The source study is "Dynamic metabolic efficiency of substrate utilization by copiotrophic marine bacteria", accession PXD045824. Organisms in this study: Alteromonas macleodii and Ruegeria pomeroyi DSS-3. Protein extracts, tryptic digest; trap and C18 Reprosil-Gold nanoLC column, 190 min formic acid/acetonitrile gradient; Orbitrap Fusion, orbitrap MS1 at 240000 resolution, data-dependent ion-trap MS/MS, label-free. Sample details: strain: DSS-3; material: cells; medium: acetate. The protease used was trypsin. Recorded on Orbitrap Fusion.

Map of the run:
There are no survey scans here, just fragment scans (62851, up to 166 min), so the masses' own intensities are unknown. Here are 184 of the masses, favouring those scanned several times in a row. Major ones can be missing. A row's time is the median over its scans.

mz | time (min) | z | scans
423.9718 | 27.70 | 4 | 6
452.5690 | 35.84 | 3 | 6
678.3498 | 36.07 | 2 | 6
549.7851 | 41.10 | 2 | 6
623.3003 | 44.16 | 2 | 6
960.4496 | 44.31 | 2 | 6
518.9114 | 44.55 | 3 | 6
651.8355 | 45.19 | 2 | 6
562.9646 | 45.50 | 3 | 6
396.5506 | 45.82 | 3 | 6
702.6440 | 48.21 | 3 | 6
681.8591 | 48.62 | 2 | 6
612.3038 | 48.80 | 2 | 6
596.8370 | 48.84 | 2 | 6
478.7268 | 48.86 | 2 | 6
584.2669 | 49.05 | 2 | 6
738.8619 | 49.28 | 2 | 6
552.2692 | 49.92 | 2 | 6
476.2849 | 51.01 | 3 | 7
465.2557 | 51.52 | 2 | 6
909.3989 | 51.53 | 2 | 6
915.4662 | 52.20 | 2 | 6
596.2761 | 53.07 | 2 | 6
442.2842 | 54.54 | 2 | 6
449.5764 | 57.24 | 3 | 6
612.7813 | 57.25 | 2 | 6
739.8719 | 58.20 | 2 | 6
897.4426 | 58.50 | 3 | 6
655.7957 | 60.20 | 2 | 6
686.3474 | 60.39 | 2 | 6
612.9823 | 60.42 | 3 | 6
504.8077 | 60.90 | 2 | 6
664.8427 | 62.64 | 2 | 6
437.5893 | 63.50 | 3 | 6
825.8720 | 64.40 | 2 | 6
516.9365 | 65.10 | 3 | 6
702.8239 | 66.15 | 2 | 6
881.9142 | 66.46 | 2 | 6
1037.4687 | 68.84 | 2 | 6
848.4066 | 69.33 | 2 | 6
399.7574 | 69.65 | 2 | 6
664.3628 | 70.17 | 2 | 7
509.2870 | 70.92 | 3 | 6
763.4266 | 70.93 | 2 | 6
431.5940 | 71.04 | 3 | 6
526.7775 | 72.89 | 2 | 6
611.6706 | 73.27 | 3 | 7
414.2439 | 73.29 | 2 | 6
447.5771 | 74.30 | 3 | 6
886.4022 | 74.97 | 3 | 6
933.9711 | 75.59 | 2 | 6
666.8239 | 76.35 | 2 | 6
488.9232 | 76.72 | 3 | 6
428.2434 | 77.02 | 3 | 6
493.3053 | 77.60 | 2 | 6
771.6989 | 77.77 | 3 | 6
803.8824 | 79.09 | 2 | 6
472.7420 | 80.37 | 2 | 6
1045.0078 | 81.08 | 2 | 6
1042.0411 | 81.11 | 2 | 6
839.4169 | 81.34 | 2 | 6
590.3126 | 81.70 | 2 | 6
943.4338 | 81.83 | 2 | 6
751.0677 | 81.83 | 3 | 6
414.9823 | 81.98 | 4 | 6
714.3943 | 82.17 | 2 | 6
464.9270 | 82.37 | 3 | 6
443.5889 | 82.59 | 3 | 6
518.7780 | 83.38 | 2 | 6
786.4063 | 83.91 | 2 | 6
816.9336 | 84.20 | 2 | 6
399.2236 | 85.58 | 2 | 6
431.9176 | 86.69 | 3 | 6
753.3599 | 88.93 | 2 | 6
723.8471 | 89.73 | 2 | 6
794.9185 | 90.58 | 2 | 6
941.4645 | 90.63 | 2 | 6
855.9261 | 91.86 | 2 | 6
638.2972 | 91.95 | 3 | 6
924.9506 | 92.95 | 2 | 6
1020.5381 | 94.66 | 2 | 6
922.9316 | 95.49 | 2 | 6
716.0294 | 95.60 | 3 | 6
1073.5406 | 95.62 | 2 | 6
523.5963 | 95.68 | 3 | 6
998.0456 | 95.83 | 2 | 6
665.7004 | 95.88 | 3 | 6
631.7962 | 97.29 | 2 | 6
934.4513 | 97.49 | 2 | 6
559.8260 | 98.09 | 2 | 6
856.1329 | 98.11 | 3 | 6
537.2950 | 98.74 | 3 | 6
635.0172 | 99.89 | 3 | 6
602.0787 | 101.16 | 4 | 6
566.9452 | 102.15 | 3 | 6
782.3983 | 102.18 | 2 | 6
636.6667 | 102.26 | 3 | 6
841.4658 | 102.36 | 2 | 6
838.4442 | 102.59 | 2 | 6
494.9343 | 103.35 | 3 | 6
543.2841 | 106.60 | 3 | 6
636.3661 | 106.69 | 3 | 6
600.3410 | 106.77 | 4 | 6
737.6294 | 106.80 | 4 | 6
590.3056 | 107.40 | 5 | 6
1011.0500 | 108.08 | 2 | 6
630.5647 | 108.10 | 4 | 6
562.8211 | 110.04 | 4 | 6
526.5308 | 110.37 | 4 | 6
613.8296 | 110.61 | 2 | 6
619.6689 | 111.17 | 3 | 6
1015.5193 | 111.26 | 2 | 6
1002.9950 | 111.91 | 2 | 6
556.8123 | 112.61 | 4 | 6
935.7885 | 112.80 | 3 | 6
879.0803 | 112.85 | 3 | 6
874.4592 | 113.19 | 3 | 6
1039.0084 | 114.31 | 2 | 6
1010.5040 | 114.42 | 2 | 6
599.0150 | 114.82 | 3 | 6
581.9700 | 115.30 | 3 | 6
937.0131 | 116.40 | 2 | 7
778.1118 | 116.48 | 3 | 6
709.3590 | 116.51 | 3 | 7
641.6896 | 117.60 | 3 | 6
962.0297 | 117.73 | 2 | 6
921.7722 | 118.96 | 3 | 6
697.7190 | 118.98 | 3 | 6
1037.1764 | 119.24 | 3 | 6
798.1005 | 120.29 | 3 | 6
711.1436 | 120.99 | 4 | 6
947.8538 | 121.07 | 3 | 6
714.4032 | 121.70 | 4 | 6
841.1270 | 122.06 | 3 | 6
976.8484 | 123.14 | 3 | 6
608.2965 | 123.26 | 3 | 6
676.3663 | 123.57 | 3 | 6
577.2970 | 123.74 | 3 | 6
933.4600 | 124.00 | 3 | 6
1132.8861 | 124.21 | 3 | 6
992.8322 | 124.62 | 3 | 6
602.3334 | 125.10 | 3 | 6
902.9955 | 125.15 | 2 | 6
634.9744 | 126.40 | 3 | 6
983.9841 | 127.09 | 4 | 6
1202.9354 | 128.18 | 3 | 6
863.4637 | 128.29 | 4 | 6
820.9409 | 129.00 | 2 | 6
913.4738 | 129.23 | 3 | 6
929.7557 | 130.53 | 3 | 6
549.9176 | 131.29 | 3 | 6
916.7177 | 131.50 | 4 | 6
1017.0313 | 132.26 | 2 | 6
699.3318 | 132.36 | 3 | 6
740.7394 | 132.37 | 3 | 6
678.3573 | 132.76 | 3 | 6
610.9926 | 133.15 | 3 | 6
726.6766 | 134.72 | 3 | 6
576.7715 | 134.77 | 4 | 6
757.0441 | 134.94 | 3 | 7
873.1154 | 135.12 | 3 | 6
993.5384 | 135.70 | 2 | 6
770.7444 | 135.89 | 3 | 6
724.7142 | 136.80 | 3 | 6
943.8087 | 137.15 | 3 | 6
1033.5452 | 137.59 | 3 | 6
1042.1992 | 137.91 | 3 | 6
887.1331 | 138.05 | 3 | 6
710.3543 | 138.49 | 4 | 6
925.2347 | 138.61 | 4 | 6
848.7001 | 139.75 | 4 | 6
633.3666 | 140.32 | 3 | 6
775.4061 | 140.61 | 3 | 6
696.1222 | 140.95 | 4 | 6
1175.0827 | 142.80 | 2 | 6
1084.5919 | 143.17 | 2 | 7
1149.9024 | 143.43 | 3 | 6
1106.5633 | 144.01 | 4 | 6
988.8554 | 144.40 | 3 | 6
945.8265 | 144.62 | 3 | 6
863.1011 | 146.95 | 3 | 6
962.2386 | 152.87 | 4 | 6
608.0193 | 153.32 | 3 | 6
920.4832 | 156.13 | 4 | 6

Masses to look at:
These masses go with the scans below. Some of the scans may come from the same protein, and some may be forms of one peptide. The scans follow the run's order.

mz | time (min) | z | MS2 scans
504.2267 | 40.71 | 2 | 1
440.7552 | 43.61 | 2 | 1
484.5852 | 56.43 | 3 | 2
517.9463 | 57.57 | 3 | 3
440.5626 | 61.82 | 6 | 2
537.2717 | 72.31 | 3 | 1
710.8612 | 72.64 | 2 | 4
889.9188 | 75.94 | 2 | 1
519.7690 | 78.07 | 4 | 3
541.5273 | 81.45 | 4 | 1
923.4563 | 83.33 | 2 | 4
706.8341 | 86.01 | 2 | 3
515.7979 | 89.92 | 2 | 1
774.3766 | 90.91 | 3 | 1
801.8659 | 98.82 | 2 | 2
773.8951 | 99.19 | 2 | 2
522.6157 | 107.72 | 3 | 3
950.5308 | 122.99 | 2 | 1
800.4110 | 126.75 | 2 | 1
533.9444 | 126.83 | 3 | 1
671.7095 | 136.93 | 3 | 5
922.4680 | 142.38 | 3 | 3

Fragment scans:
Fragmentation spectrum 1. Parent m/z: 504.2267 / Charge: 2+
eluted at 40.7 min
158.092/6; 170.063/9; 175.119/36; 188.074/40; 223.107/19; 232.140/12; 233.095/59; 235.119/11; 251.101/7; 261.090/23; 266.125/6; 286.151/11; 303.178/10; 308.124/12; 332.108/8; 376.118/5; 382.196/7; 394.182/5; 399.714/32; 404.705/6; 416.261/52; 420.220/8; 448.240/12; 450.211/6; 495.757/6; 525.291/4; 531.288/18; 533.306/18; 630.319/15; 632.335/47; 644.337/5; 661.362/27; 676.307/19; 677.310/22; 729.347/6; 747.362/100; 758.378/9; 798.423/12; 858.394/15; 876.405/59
Candidate: MEDTDLQR
Match confidence: 0.99
Annotated peaks:
m/z 175.119: y1
m/z 303.178: y2
m/z 416.261: y3
m/z 531.288: y4
m/z 632.335: y5
m/z 747.362: y6
m/z 876.405: y7
m/z 261.090: b2
m/z 376.118: b3
m/z 158.092: y1-NH3
m/z 286.151: y2-NH3
m/z 729.347: y6-H2O
m/z 858.394: y7-H2O
m/z 233.095: a2
m/z 332.108: internal DTD

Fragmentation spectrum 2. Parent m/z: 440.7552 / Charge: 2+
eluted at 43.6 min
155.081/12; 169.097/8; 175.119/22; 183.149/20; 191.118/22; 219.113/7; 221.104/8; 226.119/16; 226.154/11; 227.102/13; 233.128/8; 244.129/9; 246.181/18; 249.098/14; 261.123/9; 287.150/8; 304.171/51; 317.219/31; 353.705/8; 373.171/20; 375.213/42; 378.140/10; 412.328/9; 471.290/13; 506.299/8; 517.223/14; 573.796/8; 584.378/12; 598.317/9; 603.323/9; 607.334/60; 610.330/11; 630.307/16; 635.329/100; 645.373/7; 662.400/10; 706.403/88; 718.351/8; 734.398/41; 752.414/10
Candidate: AFRPYVK
Match confidence: 0.95
Annotated peaks:
m/z 246.181: y2
m/z 506.299: y4
m/z 662.400: y5
m/z 219.113: b2
m/z 375.213: b3
m/z 635.329: b5
m/z 734.398: b6
m/z 645.373: y5-NH3
m/z 191.118: a2
m/z 607.334: a5
m/z 706.403: a6

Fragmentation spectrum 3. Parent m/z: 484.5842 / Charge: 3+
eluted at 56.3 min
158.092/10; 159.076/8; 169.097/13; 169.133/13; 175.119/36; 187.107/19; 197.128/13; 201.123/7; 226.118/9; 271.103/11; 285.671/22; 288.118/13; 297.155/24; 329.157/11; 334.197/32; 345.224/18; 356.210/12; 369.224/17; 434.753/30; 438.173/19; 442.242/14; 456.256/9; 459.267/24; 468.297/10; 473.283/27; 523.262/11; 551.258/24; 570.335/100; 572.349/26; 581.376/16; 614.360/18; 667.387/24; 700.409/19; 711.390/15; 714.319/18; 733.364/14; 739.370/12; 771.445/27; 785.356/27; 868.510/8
Candidate: NADHLYAPPQAVR
Match confidence: 0.99
Annotated peaks:
m/z 175.119: y1
m/z 345.224: y3
m/z 473.283: y4
m/z 570.335: y5
m/z 285.671: y5++
m/z 667.387: y6
m/z 334.197: y6++
m/z 438.173: b4
m/z 551.258: b5
m/z 714.319: b6
m/z 785.356: b7
m/z 456.256: y4-NH3
m/z 158.092: a2
m/z 523.262: a5
m/z 169.097: internal AP
m/z 226.118: internal PQ
m/z 297.155: internal PQA

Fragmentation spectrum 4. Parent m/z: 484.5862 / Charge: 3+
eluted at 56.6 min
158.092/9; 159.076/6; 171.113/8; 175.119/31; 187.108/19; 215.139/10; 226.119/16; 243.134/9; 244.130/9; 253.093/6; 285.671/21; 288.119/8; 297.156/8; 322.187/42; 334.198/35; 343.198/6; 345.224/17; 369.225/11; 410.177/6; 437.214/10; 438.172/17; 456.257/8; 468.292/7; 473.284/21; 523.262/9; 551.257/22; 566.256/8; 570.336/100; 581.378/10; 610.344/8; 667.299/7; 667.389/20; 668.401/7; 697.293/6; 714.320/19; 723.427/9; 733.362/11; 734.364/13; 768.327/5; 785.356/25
Same precursor as scan 3 and at about the same time. Shared peaks include that scan's b7, y1, y3, y4, y5, y5++, y6 and y6++.
Candidate: NADHLYAPPQAVR
Match confidence: 0.99
Annotated peaks:
m/z 175.119: y1
m/z 345.224: y3
m/z 473.284: y4
m/z 570.336: y5
m/z 285.671: y5++
m/z 667.389: y6
m/z 334.198: y6++
m/z 438.172: b4
m/z 551.257: b5
m/z 714.320: b6
m/z 785.356: b7
m/z 456.257: y4-NH3
m/z 697.293: b6-NH3
m/z 768.327: b7-NH3
m/z 158.092: a2
m/z 410.177: a4
m/z 523.262: a5
m/z 171.113: internal AV
m/z 226.119: internal PQ
m/z 253.093: internal DH
m/z 297.156: internal PQA
m/z 437.214: internal ADHL

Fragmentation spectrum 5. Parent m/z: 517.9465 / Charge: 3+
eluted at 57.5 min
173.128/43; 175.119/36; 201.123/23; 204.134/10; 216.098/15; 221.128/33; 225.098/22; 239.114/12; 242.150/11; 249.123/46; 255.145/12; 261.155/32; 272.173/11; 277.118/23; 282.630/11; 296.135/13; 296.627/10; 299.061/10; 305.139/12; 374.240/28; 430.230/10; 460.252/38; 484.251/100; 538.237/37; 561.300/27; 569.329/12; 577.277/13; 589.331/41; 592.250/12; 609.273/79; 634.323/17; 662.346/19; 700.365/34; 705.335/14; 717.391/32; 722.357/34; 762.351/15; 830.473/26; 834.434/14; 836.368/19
Candidate: SHAQNALIQSQLGGK
Match confidence: 0.99
Annotated peaks:
m/z 204.134: y2
m/z 261.155: y3
m/z 374.240: y4
m/z 589.331: y6
m/z 717.391: y7
m/z 830.473: y8
m/z 225.098: b2
m/z 296.135: b3
m/z 538.237: b5
m/z 609.273: b6
m/z 305.139: b6++
m/z 722.357: b7
m/z 700.365: y7-NH3
m/z 592.250: b6-NH3
m/z 296.627: b6-NH3++
m/z 705.335: b7-NH3
m/z 216.098: internal QS
m/z 242.150: internal IQ

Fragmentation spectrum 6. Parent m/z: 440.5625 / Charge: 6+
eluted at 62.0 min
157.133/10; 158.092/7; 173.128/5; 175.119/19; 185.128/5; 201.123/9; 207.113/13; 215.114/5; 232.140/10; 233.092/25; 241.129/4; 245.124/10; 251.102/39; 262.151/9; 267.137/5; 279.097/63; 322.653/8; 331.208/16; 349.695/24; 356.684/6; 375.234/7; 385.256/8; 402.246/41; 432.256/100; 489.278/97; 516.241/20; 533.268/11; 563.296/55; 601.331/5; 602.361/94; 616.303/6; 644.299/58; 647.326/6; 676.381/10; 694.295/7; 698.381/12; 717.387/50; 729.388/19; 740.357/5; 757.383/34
Candidate: not identified

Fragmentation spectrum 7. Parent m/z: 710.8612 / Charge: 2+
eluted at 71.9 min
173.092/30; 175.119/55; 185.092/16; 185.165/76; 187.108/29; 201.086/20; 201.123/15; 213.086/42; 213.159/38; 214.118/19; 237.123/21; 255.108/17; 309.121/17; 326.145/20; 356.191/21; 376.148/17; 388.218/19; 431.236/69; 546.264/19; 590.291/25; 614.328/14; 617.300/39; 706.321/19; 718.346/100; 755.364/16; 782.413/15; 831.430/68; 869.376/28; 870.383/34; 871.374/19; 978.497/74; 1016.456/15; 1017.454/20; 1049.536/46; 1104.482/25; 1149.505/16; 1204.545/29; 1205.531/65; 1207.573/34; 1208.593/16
Candidate: VNGTAFLTADGQAR
Match confidence: 0.99
Annotated peaks:
m/z 175.119: y1
m/z 431.236: y4
m/z 546.264: y5
m/z 617.300: y6
m/z 718.346: y7
m/z 831.430: y8
m/z 978.497: y9
m/z 1049.536: y10
m/z 214.118: b2
m/z 590.291: b6
m/z 173.092: internal TA

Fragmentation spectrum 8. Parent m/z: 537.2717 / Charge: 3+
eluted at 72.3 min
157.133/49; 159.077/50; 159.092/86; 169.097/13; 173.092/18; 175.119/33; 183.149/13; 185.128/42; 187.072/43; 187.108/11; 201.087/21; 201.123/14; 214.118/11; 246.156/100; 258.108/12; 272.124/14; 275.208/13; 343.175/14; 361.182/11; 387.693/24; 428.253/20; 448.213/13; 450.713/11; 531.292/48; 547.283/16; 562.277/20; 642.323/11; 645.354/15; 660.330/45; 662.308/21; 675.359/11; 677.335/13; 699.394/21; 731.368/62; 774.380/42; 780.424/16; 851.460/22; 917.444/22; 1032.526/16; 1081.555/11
Candidate: HRPMASRQDGDALR
Match confidence: 0.35
Not ruled out: something unlisted [0.65]
Annotated peaks:
m/z 175.119: y1
m/z 531.292: y5
m/z 774.380: y7
m/z 387.693: y7++
m/z 187.108: b3-H2O++
m/z 662.308: b6-H2O
Likely interfering peptide: ALGEAHSLAVDVSDAR (3+), giving b2 185.128, y2 246.156, y3 361.182, y4 448.213, y5 547.283, y10 1032.526

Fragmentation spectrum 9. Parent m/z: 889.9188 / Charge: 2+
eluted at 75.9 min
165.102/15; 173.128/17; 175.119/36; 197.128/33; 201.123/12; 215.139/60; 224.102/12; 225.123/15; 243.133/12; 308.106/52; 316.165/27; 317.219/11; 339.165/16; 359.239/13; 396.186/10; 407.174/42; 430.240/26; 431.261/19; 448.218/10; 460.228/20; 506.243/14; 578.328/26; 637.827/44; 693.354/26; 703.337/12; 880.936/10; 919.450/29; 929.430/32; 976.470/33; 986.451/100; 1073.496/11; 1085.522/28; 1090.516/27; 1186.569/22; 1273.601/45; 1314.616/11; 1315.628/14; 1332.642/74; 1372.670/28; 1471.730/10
Candidate: FC[Carbamidomethyl]VVSTVGPEGTDASPR
Match confidence: 0.99
Annotated peaks:
m/z 175.119: y1
m/z 430.240: y4
m/z 703.337: y7
m/z 929.430: y9
m/z 986.451: y10
m/z 1085.522: y11
m/z 1186.569: y12
m/z 1273.601: y13
m/z 1372.670: y14
m/z 1471.730: y15
m/z 308.106: b2
m/z 407.174: b3
m/z 506.243: b4
m/z 173.128: internal TV-CO
m/z 201.123: internal TV

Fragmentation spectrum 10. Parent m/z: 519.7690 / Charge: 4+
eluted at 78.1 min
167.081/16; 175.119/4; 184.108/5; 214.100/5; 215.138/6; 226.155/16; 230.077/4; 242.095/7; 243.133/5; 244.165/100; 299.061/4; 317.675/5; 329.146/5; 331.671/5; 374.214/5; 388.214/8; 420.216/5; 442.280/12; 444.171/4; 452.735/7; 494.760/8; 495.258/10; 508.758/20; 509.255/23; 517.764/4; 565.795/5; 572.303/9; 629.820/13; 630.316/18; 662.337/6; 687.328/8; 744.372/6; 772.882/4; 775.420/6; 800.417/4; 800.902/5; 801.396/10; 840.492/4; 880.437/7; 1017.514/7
Candidate: QMIGDRPVHIEIDGGVDPK
Match confidence: 0.90
Annotated peaks:
m/z 244.165: y2
m/z 572.303: y6
m/z 687.328: y7
m/z 800.417: y8
m/z 517.764: b9++
m/z 226.155: y2-H2O
m/z 242.095: b2-H2O
m/z 880.437: b8-NH3
m/z 508.758: b9-H2O++
m/z 509.255: b9-NH3++
m/z 565.795: b10-NH3++
m/z 629.820: b11-H2O++
m/z 630.316: b11-NH3++
m/z 744.372: b13-NH3++
m/z 772.882: b14-NH3++
m/z 800.902: b15-H2O++
m/z 801.396: b15-NH3++
m/z 215.138: internal IE-CO
m/z 230.077: internal DGG
m/z 243.133: internal IE
m/z 329.146: internal DGGV

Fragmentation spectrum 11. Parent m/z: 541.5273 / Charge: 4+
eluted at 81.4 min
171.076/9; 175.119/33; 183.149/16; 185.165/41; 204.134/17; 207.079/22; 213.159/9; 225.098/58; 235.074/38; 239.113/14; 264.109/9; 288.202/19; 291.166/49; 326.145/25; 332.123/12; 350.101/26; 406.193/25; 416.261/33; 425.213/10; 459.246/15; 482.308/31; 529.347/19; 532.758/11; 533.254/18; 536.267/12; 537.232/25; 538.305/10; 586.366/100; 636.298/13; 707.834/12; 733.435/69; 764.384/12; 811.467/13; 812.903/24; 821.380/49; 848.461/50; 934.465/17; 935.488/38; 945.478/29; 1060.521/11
Candidate: IVSHTPIEVDHLGQVMDSGK picked at isotope +1
Match confidence: 0.90
Annotated peaks:
m/z 204.134: y2
m/z 291.166: y3
m/z 406.193: y4
m/z 537.232: y5
m/z 636.298: y6
m/z 821.380: y8
m/z 934.465: y9
m/z 536.267: y10++
m/z 707.834: y13++
m/z 812.903: y15++
m/z 213.159: b2
m/z 185.165: a2
m/z 326.145: internal SHT
m/z 425.213: internal VSHT

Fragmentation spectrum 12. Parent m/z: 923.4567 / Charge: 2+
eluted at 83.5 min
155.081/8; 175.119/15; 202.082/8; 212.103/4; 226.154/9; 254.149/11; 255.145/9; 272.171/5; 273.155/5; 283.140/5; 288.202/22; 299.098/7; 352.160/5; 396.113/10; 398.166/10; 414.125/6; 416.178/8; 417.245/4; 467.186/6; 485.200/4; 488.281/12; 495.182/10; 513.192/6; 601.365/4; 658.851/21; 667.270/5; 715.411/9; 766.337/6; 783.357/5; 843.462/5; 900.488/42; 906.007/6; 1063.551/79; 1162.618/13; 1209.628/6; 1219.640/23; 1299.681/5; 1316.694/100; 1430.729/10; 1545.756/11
Candidate: GGSVDNPGVYGQNIAEIR
Match confidence: 0.99
Annotated peaks:
m/z 175.119: y1
m/z 288.202: y2
m/z 417.245: y3
m/z 488.281: y4
m/z 601.365: y5
m/z 715.411: y6
m/z 843.462: y7
m/z 900.488: y8
m/z 1063.551: y9
m/z 1162.618: y10
m/z 1219.640: y11
m/z 1316.694: y12
m/z 658.851: y12++
m/z 1430.729: y13
m/z 1545.756: y14
m/z 202.082: b3
m/z 416.178: b5
m/z 783.357: b9
m/z 283.140: b4-H2O
m/z 398.166: b5-H2O
m/z 513.192: b6-NH3
m/z 667.270: b8-NH3
m/z 766.337: b9-NH3
m/z 155.081: internal PG
m/z 212.103: internal NP
m/z 254.149: internal PGV

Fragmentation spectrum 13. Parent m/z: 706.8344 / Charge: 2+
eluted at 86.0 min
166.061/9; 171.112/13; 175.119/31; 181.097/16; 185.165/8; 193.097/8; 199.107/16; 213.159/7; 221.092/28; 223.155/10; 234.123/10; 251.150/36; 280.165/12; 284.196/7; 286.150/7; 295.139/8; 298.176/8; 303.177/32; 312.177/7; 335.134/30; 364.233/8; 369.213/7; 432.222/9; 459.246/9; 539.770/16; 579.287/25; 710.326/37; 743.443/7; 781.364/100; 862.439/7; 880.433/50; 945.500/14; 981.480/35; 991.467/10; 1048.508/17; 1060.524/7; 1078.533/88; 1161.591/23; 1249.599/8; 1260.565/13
Candidate: YGNPTVAMFEQR
Match confidence: 0.99
Annotated peaks:
m/z 175.119: y1
m/z 303.177: y2
m/z 432.222: y3
m/z 579.287: y4
m/z 710.326: y5
m/z 781.364: y6
m/z 880.433: y7
m/z 981.480: y8
m/z 1078.533: y9
m/z 539.770: y9++
m/z 1249.599: y11
m/z 221.092: b2
m/z 335.134: b3
m/z 286.150: y2-NH3
m/z 1060.524: y9-H2O
m/z 193.097: a2
m/z 171.112: internal VA
m/z 181.097: internal PT-H2O
m/z 199.107: internal PT
m/z 280.165: internal PTV-H2O
m/z 298.176: internal PTV
m/z 369.213: internal PTVA

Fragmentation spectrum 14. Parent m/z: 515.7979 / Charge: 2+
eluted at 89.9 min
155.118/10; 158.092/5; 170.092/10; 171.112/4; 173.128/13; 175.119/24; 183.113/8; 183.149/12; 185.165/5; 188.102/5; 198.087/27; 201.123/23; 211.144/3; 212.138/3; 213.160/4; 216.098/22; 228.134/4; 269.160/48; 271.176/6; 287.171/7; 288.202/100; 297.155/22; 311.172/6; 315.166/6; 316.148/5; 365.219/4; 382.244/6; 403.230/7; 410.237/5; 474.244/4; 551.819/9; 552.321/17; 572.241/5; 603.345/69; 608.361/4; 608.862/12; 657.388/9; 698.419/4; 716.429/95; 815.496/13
Candidate: GGTVLSLDLR
Match confidence: 0.99
Annotated peaks:
m/z 175.119: y1
m/z 288.202: y2
m/z 403.230: y3
m/z 603.345: y5
m/z 716.429: y6
m/z 815.496: y7
m/z 216.098: b3
m/z 315.166: b4
m/z 158.092: y1-NH3
m/z 271.176: y2-NH3
m/z 698.419: y6-H2O
m/z 198.087: b3-H2O
m/z 297.155: b4-H2O
m/z 410.237: b5-H2O
m/z 188.102: a3
m/z 287.171: a4
m/z 173.128: internal TV-CO
m/z 183.113: internal TV-H2O
m/z 185.165: internal VL-CO
m/z 201.123: internal TV
m/z 213.160: internal VL
m/z 316.148: internal SLD

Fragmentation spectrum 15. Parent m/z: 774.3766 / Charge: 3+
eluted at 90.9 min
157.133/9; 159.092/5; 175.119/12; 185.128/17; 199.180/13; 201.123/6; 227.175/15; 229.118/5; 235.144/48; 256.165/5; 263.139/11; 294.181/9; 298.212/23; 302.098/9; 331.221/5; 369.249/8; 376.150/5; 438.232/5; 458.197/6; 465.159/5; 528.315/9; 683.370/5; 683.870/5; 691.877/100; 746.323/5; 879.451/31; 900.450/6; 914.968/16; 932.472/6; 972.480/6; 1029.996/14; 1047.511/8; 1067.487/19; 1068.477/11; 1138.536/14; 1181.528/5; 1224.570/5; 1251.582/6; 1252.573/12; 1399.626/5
Candidate: YVDDAPYDPQQSIQQLERR
Match confidence: 0.90
Annotated peaks:
m/z 175.119: y1
m/z 331.221: y2
m/z 691.877: y11++
m/z 879.451: y14++
m/z 914.968: y15++
m/z 972.480: y16++
m/z 1029.996: y17++
m/z 263.139: b2
m/z 683.370: y11-NH3++
m/z 235.144: a2
m/z 201.123: internal SI
m/z 302.098: internal DDA
m/z 376.150: internal PYD
m/z 683.870: y11-NH3++ iso1

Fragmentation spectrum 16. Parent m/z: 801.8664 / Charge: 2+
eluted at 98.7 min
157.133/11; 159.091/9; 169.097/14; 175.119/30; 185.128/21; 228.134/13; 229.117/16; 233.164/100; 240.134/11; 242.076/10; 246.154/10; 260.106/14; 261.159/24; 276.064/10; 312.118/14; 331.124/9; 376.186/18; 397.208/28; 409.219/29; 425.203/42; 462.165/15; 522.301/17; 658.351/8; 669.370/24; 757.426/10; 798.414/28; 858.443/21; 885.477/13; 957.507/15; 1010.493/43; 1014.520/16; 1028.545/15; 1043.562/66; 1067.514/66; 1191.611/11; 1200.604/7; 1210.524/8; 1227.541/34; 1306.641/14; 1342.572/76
Candidate: FIDC[Carbamidomethyl]GPDEFIYAR
Match confidence: 0.99
Annotated peaks:
m/z 175.119: y1
m/z 246.154: y2
m/z 409.219: y3
m/z 522.301: y4
m/z 669.370: y5
m/z 798.414: y6
m/z 1010.493: y8
m/z 1067.514: y9
m/z 1227.541: y10
m/z 1342.572: y11
m/z 261.159: b2
m/z 376.186: b3
m/z 1210.524: y10-NH3
m/z 233.164: a2
m/z 229.117: internal ID
m/z 276.064: internal DC[Carbamidomethyl]
Likely interfering peptide: LAIDYAVNNAGIVDR (2+), giving b2 185.128, y8 858.443, y9 957.507, y10 1028.545, y11 1191.611, y12 1306.641

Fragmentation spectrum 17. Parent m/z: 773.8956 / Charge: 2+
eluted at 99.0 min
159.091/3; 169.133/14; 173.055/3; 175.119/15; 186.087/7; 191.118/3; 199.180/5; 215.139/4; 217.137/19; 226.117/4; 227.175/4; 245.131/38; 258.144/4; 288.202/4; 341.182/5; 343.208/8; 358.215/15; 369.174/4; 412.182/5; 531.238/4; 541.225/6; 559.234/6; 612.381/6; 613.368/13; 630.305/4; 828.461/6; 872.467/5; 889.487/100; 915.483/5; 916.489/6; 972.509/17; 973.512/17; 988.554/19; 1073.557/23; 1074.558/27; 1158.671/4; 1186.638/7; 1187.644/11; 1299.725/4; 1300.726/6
Candidate: GDESGLVPTAGQFLR
Match confidence: 0.90
Annotated peaks:
m/z 175.119: y1
m/z 288.202: y2
m/z 889.487: y8
m/z 988.554: y9
m/z 1158.671: y11
m/z 173.055: b2
m/z 559.234: b6
m/z 872.467: y8-NH3
m/z 541.225: b6-H2O
m/z 531.238: a6
m/z 258.144: internal SGL

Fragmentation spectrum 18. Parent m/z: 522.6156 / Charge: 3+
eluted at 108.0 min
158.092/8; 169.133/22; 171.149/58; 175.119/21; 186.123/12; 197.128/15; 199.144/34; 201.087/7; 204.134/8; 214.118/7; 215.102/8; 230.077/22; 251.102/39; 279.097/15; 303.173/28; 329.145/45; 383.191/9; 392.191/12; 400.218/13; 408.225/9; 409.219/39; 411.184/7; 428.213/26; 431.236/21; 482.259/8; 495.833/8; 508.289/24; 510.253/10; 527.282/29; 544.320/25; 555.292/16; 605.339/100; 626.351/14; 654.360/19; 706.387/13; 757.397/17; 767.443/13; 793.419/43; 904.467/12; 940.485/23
Candidate: VVVDNVFSTPVFSR
Match confidence: 0.99
Annotated peaks:
m/z 175.119: y1
m/z 409.219: y3
m/z 508.289: y4
m/z 605.339: y5
m/z 303.173: y5++
m/z 706.387: y6
m/z 793.419: y7
m/z 940.485: y8
m/z 199.144: b2
m/z 527.282: b5
m/z 626.351: b6
m/z 158.092: y1-NH3
m/z 392.191: y3-NH3
m/z 510.253: b5-NH3
m/z 171.149: a2
m/z 169.133: internal PV-CO
m/z 186.123: internal NV-CO
m/z 197.128: internal PV
m/z 214.118: internal NV
m/z 215.102: internal VD
m/z 230.077: internal DN
m/z 329.145: internal VDN
m/z 428.213: internal VVDN

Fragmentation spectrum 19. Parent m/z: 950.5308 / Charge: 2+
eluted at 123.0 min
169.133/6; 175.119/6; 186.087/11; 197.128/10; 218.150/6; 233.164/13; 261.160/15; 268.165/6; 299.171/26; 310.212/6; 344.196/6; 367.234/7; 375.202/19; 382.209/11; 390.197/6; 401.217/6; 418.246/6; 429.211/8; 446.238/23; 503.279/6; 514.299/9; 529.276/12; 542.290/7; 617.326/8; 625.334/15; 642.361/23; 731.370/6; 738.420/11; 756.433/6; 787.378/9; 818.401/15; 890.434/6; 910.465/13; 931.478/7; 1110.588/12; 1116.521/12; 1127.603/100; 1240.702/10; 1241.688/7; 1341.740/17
Candidate: FLNALTIPVISNNLGDAK
Match confidence: 0.99
Annotated peaks:
m/z 218.150: y2
m/z 390.197: y4
m/z 503.279: y5
m/z 617.326: y6
m/z 731.370: y7
m/z 818.401: y8
m/z 931.478: y9
m/z 1127.603: y11
m/z 1240.702: y12
m/z 1341.740: y13
m/z 261.160: b2
m/z 375.202: b3
m/z 446.238: b4
m/z 1110.588: y11-NH3
m/z 429.211: b4-NH3
m/z 542.290: b5-NH3
m/z 642.361: b6-H2O
m/z 756.433: b7-NH3
m/z 233.164: a2
m/z 418.246: a4
m/z 169.133: internal PV-CO
m/z 186.087: internal NA
m/z 197.128: internal PV
m/z 299.171: internal LNA
m/z 310.212: internal IPV
m/z 625.334: internal PVISNN

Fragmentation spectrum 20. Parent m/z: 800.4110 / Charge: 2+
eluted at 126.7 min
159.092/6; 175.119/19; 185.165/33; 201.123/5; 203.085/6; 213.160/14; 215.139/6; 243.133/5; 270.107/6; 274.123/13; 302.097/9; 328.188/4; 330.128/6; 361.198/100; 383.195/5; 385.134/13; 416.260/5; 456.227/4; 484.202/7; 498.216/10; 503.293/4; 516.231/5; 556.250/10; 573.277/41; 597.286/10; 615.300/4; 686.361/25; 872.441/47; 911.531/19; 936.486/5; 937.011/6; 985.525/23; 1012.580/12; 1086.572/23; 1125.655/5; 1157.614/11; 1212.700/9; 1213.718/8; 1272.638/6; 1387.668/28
Candidate: IVDDATLWLPDWR
Match confidence: 0.99
Annotated peaks:
m/z 175.119: y1
m/z 361.198: y2
m/z 573.277: y4
m/z 686.361: y5
m/z 872.441: y6
m/z 985.525: y7
m/z 1086.572: y8
m/z 1157.614: y9
m/z 1272.638: y10
m/z 1387.668: y11
m/z 213.160: b2
m/z 328.188: b3
m/z 615.300: b6
m/z 556.250: y4-NH3
m/z 597.286: b6-H2O
m/z 185.165: a2
m/z 215.139: internal TL
m/z 302.097: internal DDA
m/z 330.128: internal VDD
m/z 159.092: imm. W

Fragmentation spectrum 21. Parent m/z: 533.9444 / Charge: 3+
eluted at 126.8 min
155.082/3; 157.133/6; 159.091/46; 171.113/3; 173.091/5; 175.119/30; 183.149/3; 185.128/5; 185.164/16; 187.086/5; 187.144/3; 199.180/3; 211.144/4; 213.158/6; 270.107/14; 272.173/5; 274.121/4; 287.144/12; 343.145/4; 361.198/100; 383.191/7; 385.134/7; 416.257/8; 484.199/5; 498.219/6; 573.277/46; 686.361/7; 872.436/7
Same neutral mass as scan 20, at another charge and at about the same time. Shared peaks include scan 20's b2, y1, y2, y4, y5 and y6.
Candidate: IVDDATLWLPDWR
Match confidence: 0.99
Annotated peaks:
m/z 175.119: y1
m/z 361.198: y2
m/z 573.277: y4
m/z 287.144: y4++
m/z 686.361: y5
m/z 872.436: y6
m/z 213.158: b2
m/z 185.164: a2
m/z 155.082: internal AT-H2O
m/z 173.091: internal AT
m/z 183.149: internal LP-CO
m/z 211.144: internal LP
m/z 159.091: imm. W

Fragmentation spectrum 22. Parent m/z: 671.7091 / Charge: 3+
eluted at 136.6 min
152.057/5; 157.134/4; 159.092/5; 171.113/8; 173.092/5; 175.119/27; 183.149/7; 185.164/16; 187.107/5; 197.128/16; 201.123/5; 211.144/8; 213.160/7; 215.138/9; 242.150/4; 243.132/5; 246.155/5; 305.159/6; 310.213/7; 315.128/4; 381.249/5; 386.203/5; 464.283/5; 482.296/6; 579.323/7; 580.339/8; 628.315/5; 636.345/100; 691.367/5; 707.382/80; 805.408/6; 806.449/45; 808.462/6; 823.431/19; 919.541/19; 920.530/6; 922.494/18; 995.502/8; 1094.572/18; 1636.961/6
Candidate: TAPLVAQAGADVLVAGSAVFR
Match confidence: 0.90
Annotated peaks:
m/z 175.119: y1
m/z 579.323: y5
m/z 636.345: y6
m/z 707.382: y7
m/z 806.449: y8
m/z 919.541: y9
m/z 173.092: b2
m/z 482.296: b5
m/z 1094.572: b12
m/z 305.159: y2-NH3
m/z 464.283: b5-H2O
m/z 242.150: a3
m/z 171.113: internal VA
m/z 183.149: internal PL-CO
m/z 185.164: internal LV-CO
m/z 211.144: internal PL
m/z 213.160: internal LV
m/z 310.213: internal PLV
m/z 315.128: internal AGAD
m/z 381.249: internal APLV

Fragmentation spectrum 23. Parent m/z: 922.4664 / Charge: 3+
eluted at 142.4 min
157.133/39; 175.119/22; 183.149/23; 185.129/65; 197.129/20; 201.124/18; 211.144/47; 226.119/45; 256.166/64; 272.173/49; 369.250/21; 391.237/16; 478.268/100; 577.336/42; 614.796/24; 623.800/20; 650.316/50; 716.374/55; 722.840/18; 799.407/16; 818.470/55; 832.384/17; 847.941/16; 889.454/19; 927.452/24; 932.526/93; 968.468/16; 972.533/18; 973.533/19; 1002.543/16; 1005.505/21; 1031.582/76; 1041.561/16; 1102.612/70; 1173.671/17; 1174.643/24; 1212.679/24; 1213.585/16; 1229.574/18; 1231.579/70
Candidate: IAALEGGEDAFATASGMAAVNGALVSMLK
Match confidence: 0.90
Annotated peaks:
m/z 391.237: y3
m/z 478.268: y4
m/z 577.336: y5
m/z 818.470: y8
m/z 932.526: y9
m/z 1031.582: y10
m/z 1102.612: y11
m/z 1173.671: y12
m/z 185.129: b2
m/z 256.166: b3
m/z 369.250: b4
m/z 927.452: b10
m/z 716.374: y15-NH3++
m/z 157.133: a2

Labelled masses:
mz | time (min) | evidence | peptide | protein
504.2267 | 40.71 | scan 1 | MEDTDLQR | tRNA synthetase, class I family protein (Q5LST1)
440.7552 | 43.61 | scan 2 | AFRPYVK | rpe
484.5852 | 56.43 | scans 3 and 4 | NADHLYAPPQAVR | Oligopeptide ABC transporter, permease protein (Q5LVY6)
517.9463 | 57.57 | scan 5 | SHAQNALIQSQLGGK | metZ
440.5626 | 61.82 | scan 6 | no label | -
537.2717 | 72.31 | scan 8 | HRPMASRQDGDALR (only a guess) | a variant or close relative of tRNA synthetase, class I family protein (Q5LST1), if the peptide is right
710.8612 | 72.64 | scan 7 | VNGTAFLTADGQAR | Pyridoxamine 5'-phosphate oxidase family protein (Q5LMG7)
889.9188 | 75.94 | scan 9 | FC[Carbamidomethyl]VVSTVGPEGTDASPR | Pyridoxamine 5'-phosphate oxidase family protein (Q5LMG7)
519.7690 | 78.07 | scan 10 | QMIGDRPVHIEIDGGVDPK | rpe
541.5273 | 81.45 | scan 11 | IVSHTPIEVDHLGQVMDSGK picked at isotope +1 | Exodeoxyribonuclease III, putative (Q5LMY7)
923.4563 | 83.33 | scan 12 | GGSVDNPGVYGQNIAEIR | rpe
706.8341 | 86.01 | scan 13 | YGNPTVAMFEQR | metZ
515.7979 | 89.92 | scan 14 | GGTVLSLDLR | metZ
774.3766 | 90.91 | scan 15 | YVDDAPYDPQQSIQQLERR | Oligopeptide ABC transporter, permease protein (Q5LVY6)
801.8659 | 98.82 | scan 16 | FIDC[Carbamidomethyl]GPDEFIYAR | metZ
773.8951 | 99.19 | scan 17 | GDESGLVPTAGQFLR | Pyridoxamine 5'-phosphate oxidase family protein (Q5LMG7)
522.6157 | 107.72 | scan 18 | VVVDNVFSTPVFSR | metZ
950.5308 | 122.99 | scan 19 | FLNALTIPVISNNLGDAK | metZ
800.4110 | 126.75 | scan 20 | IVDDATLWLPDWR | Pyridoxamine 5'-phosphate oxidase family protein (Q5LMG7)
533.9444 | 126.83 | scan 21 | IVDDATLWLPDWR | Pyridoxamine 5'-phosphate oxidase family protein (Q5LMG7)
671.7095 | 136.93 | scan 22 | TAPLVAQAGADVLVAGSAVFR | rpe
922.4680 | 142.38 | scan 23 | IAALEGGEDAFATASGMAAVNGALVSMLK | metZ

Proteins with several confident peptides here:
- Scans 2, 10, 12 and 22: 4 peptides of Ribulose-phosphate 3-epimerase (rpe, Q5LVC3). These scans cover residues 58-64 and 164-221 of its 229 residues.
- Scans 3, 4 and 15: 2 peptides of Oligopeptide ABC transporter, permease protein (SPO0558, Q5LVY6). These scans cover residues 9-27 and 76-88 of its 383 residues.
- Scans 5, 13, 14, 16, 18, 19 and 23: 7 peptides of O-succinylhomoserine sulfhydrylase (metZ, Q5LTR2). These scans cover residues 46-99, 180-193, 292-316 and 325-342 of its 396 residues.
- Scans 7, 9, 17, 20 and 21: 4 peptides of Pyridoxamine 5'-phosphate oxidase family protein (SPO3596, Q5LMG7). These scans cover residues 42-58, 67-79, 111-124 and 162-176 of its 200 residues.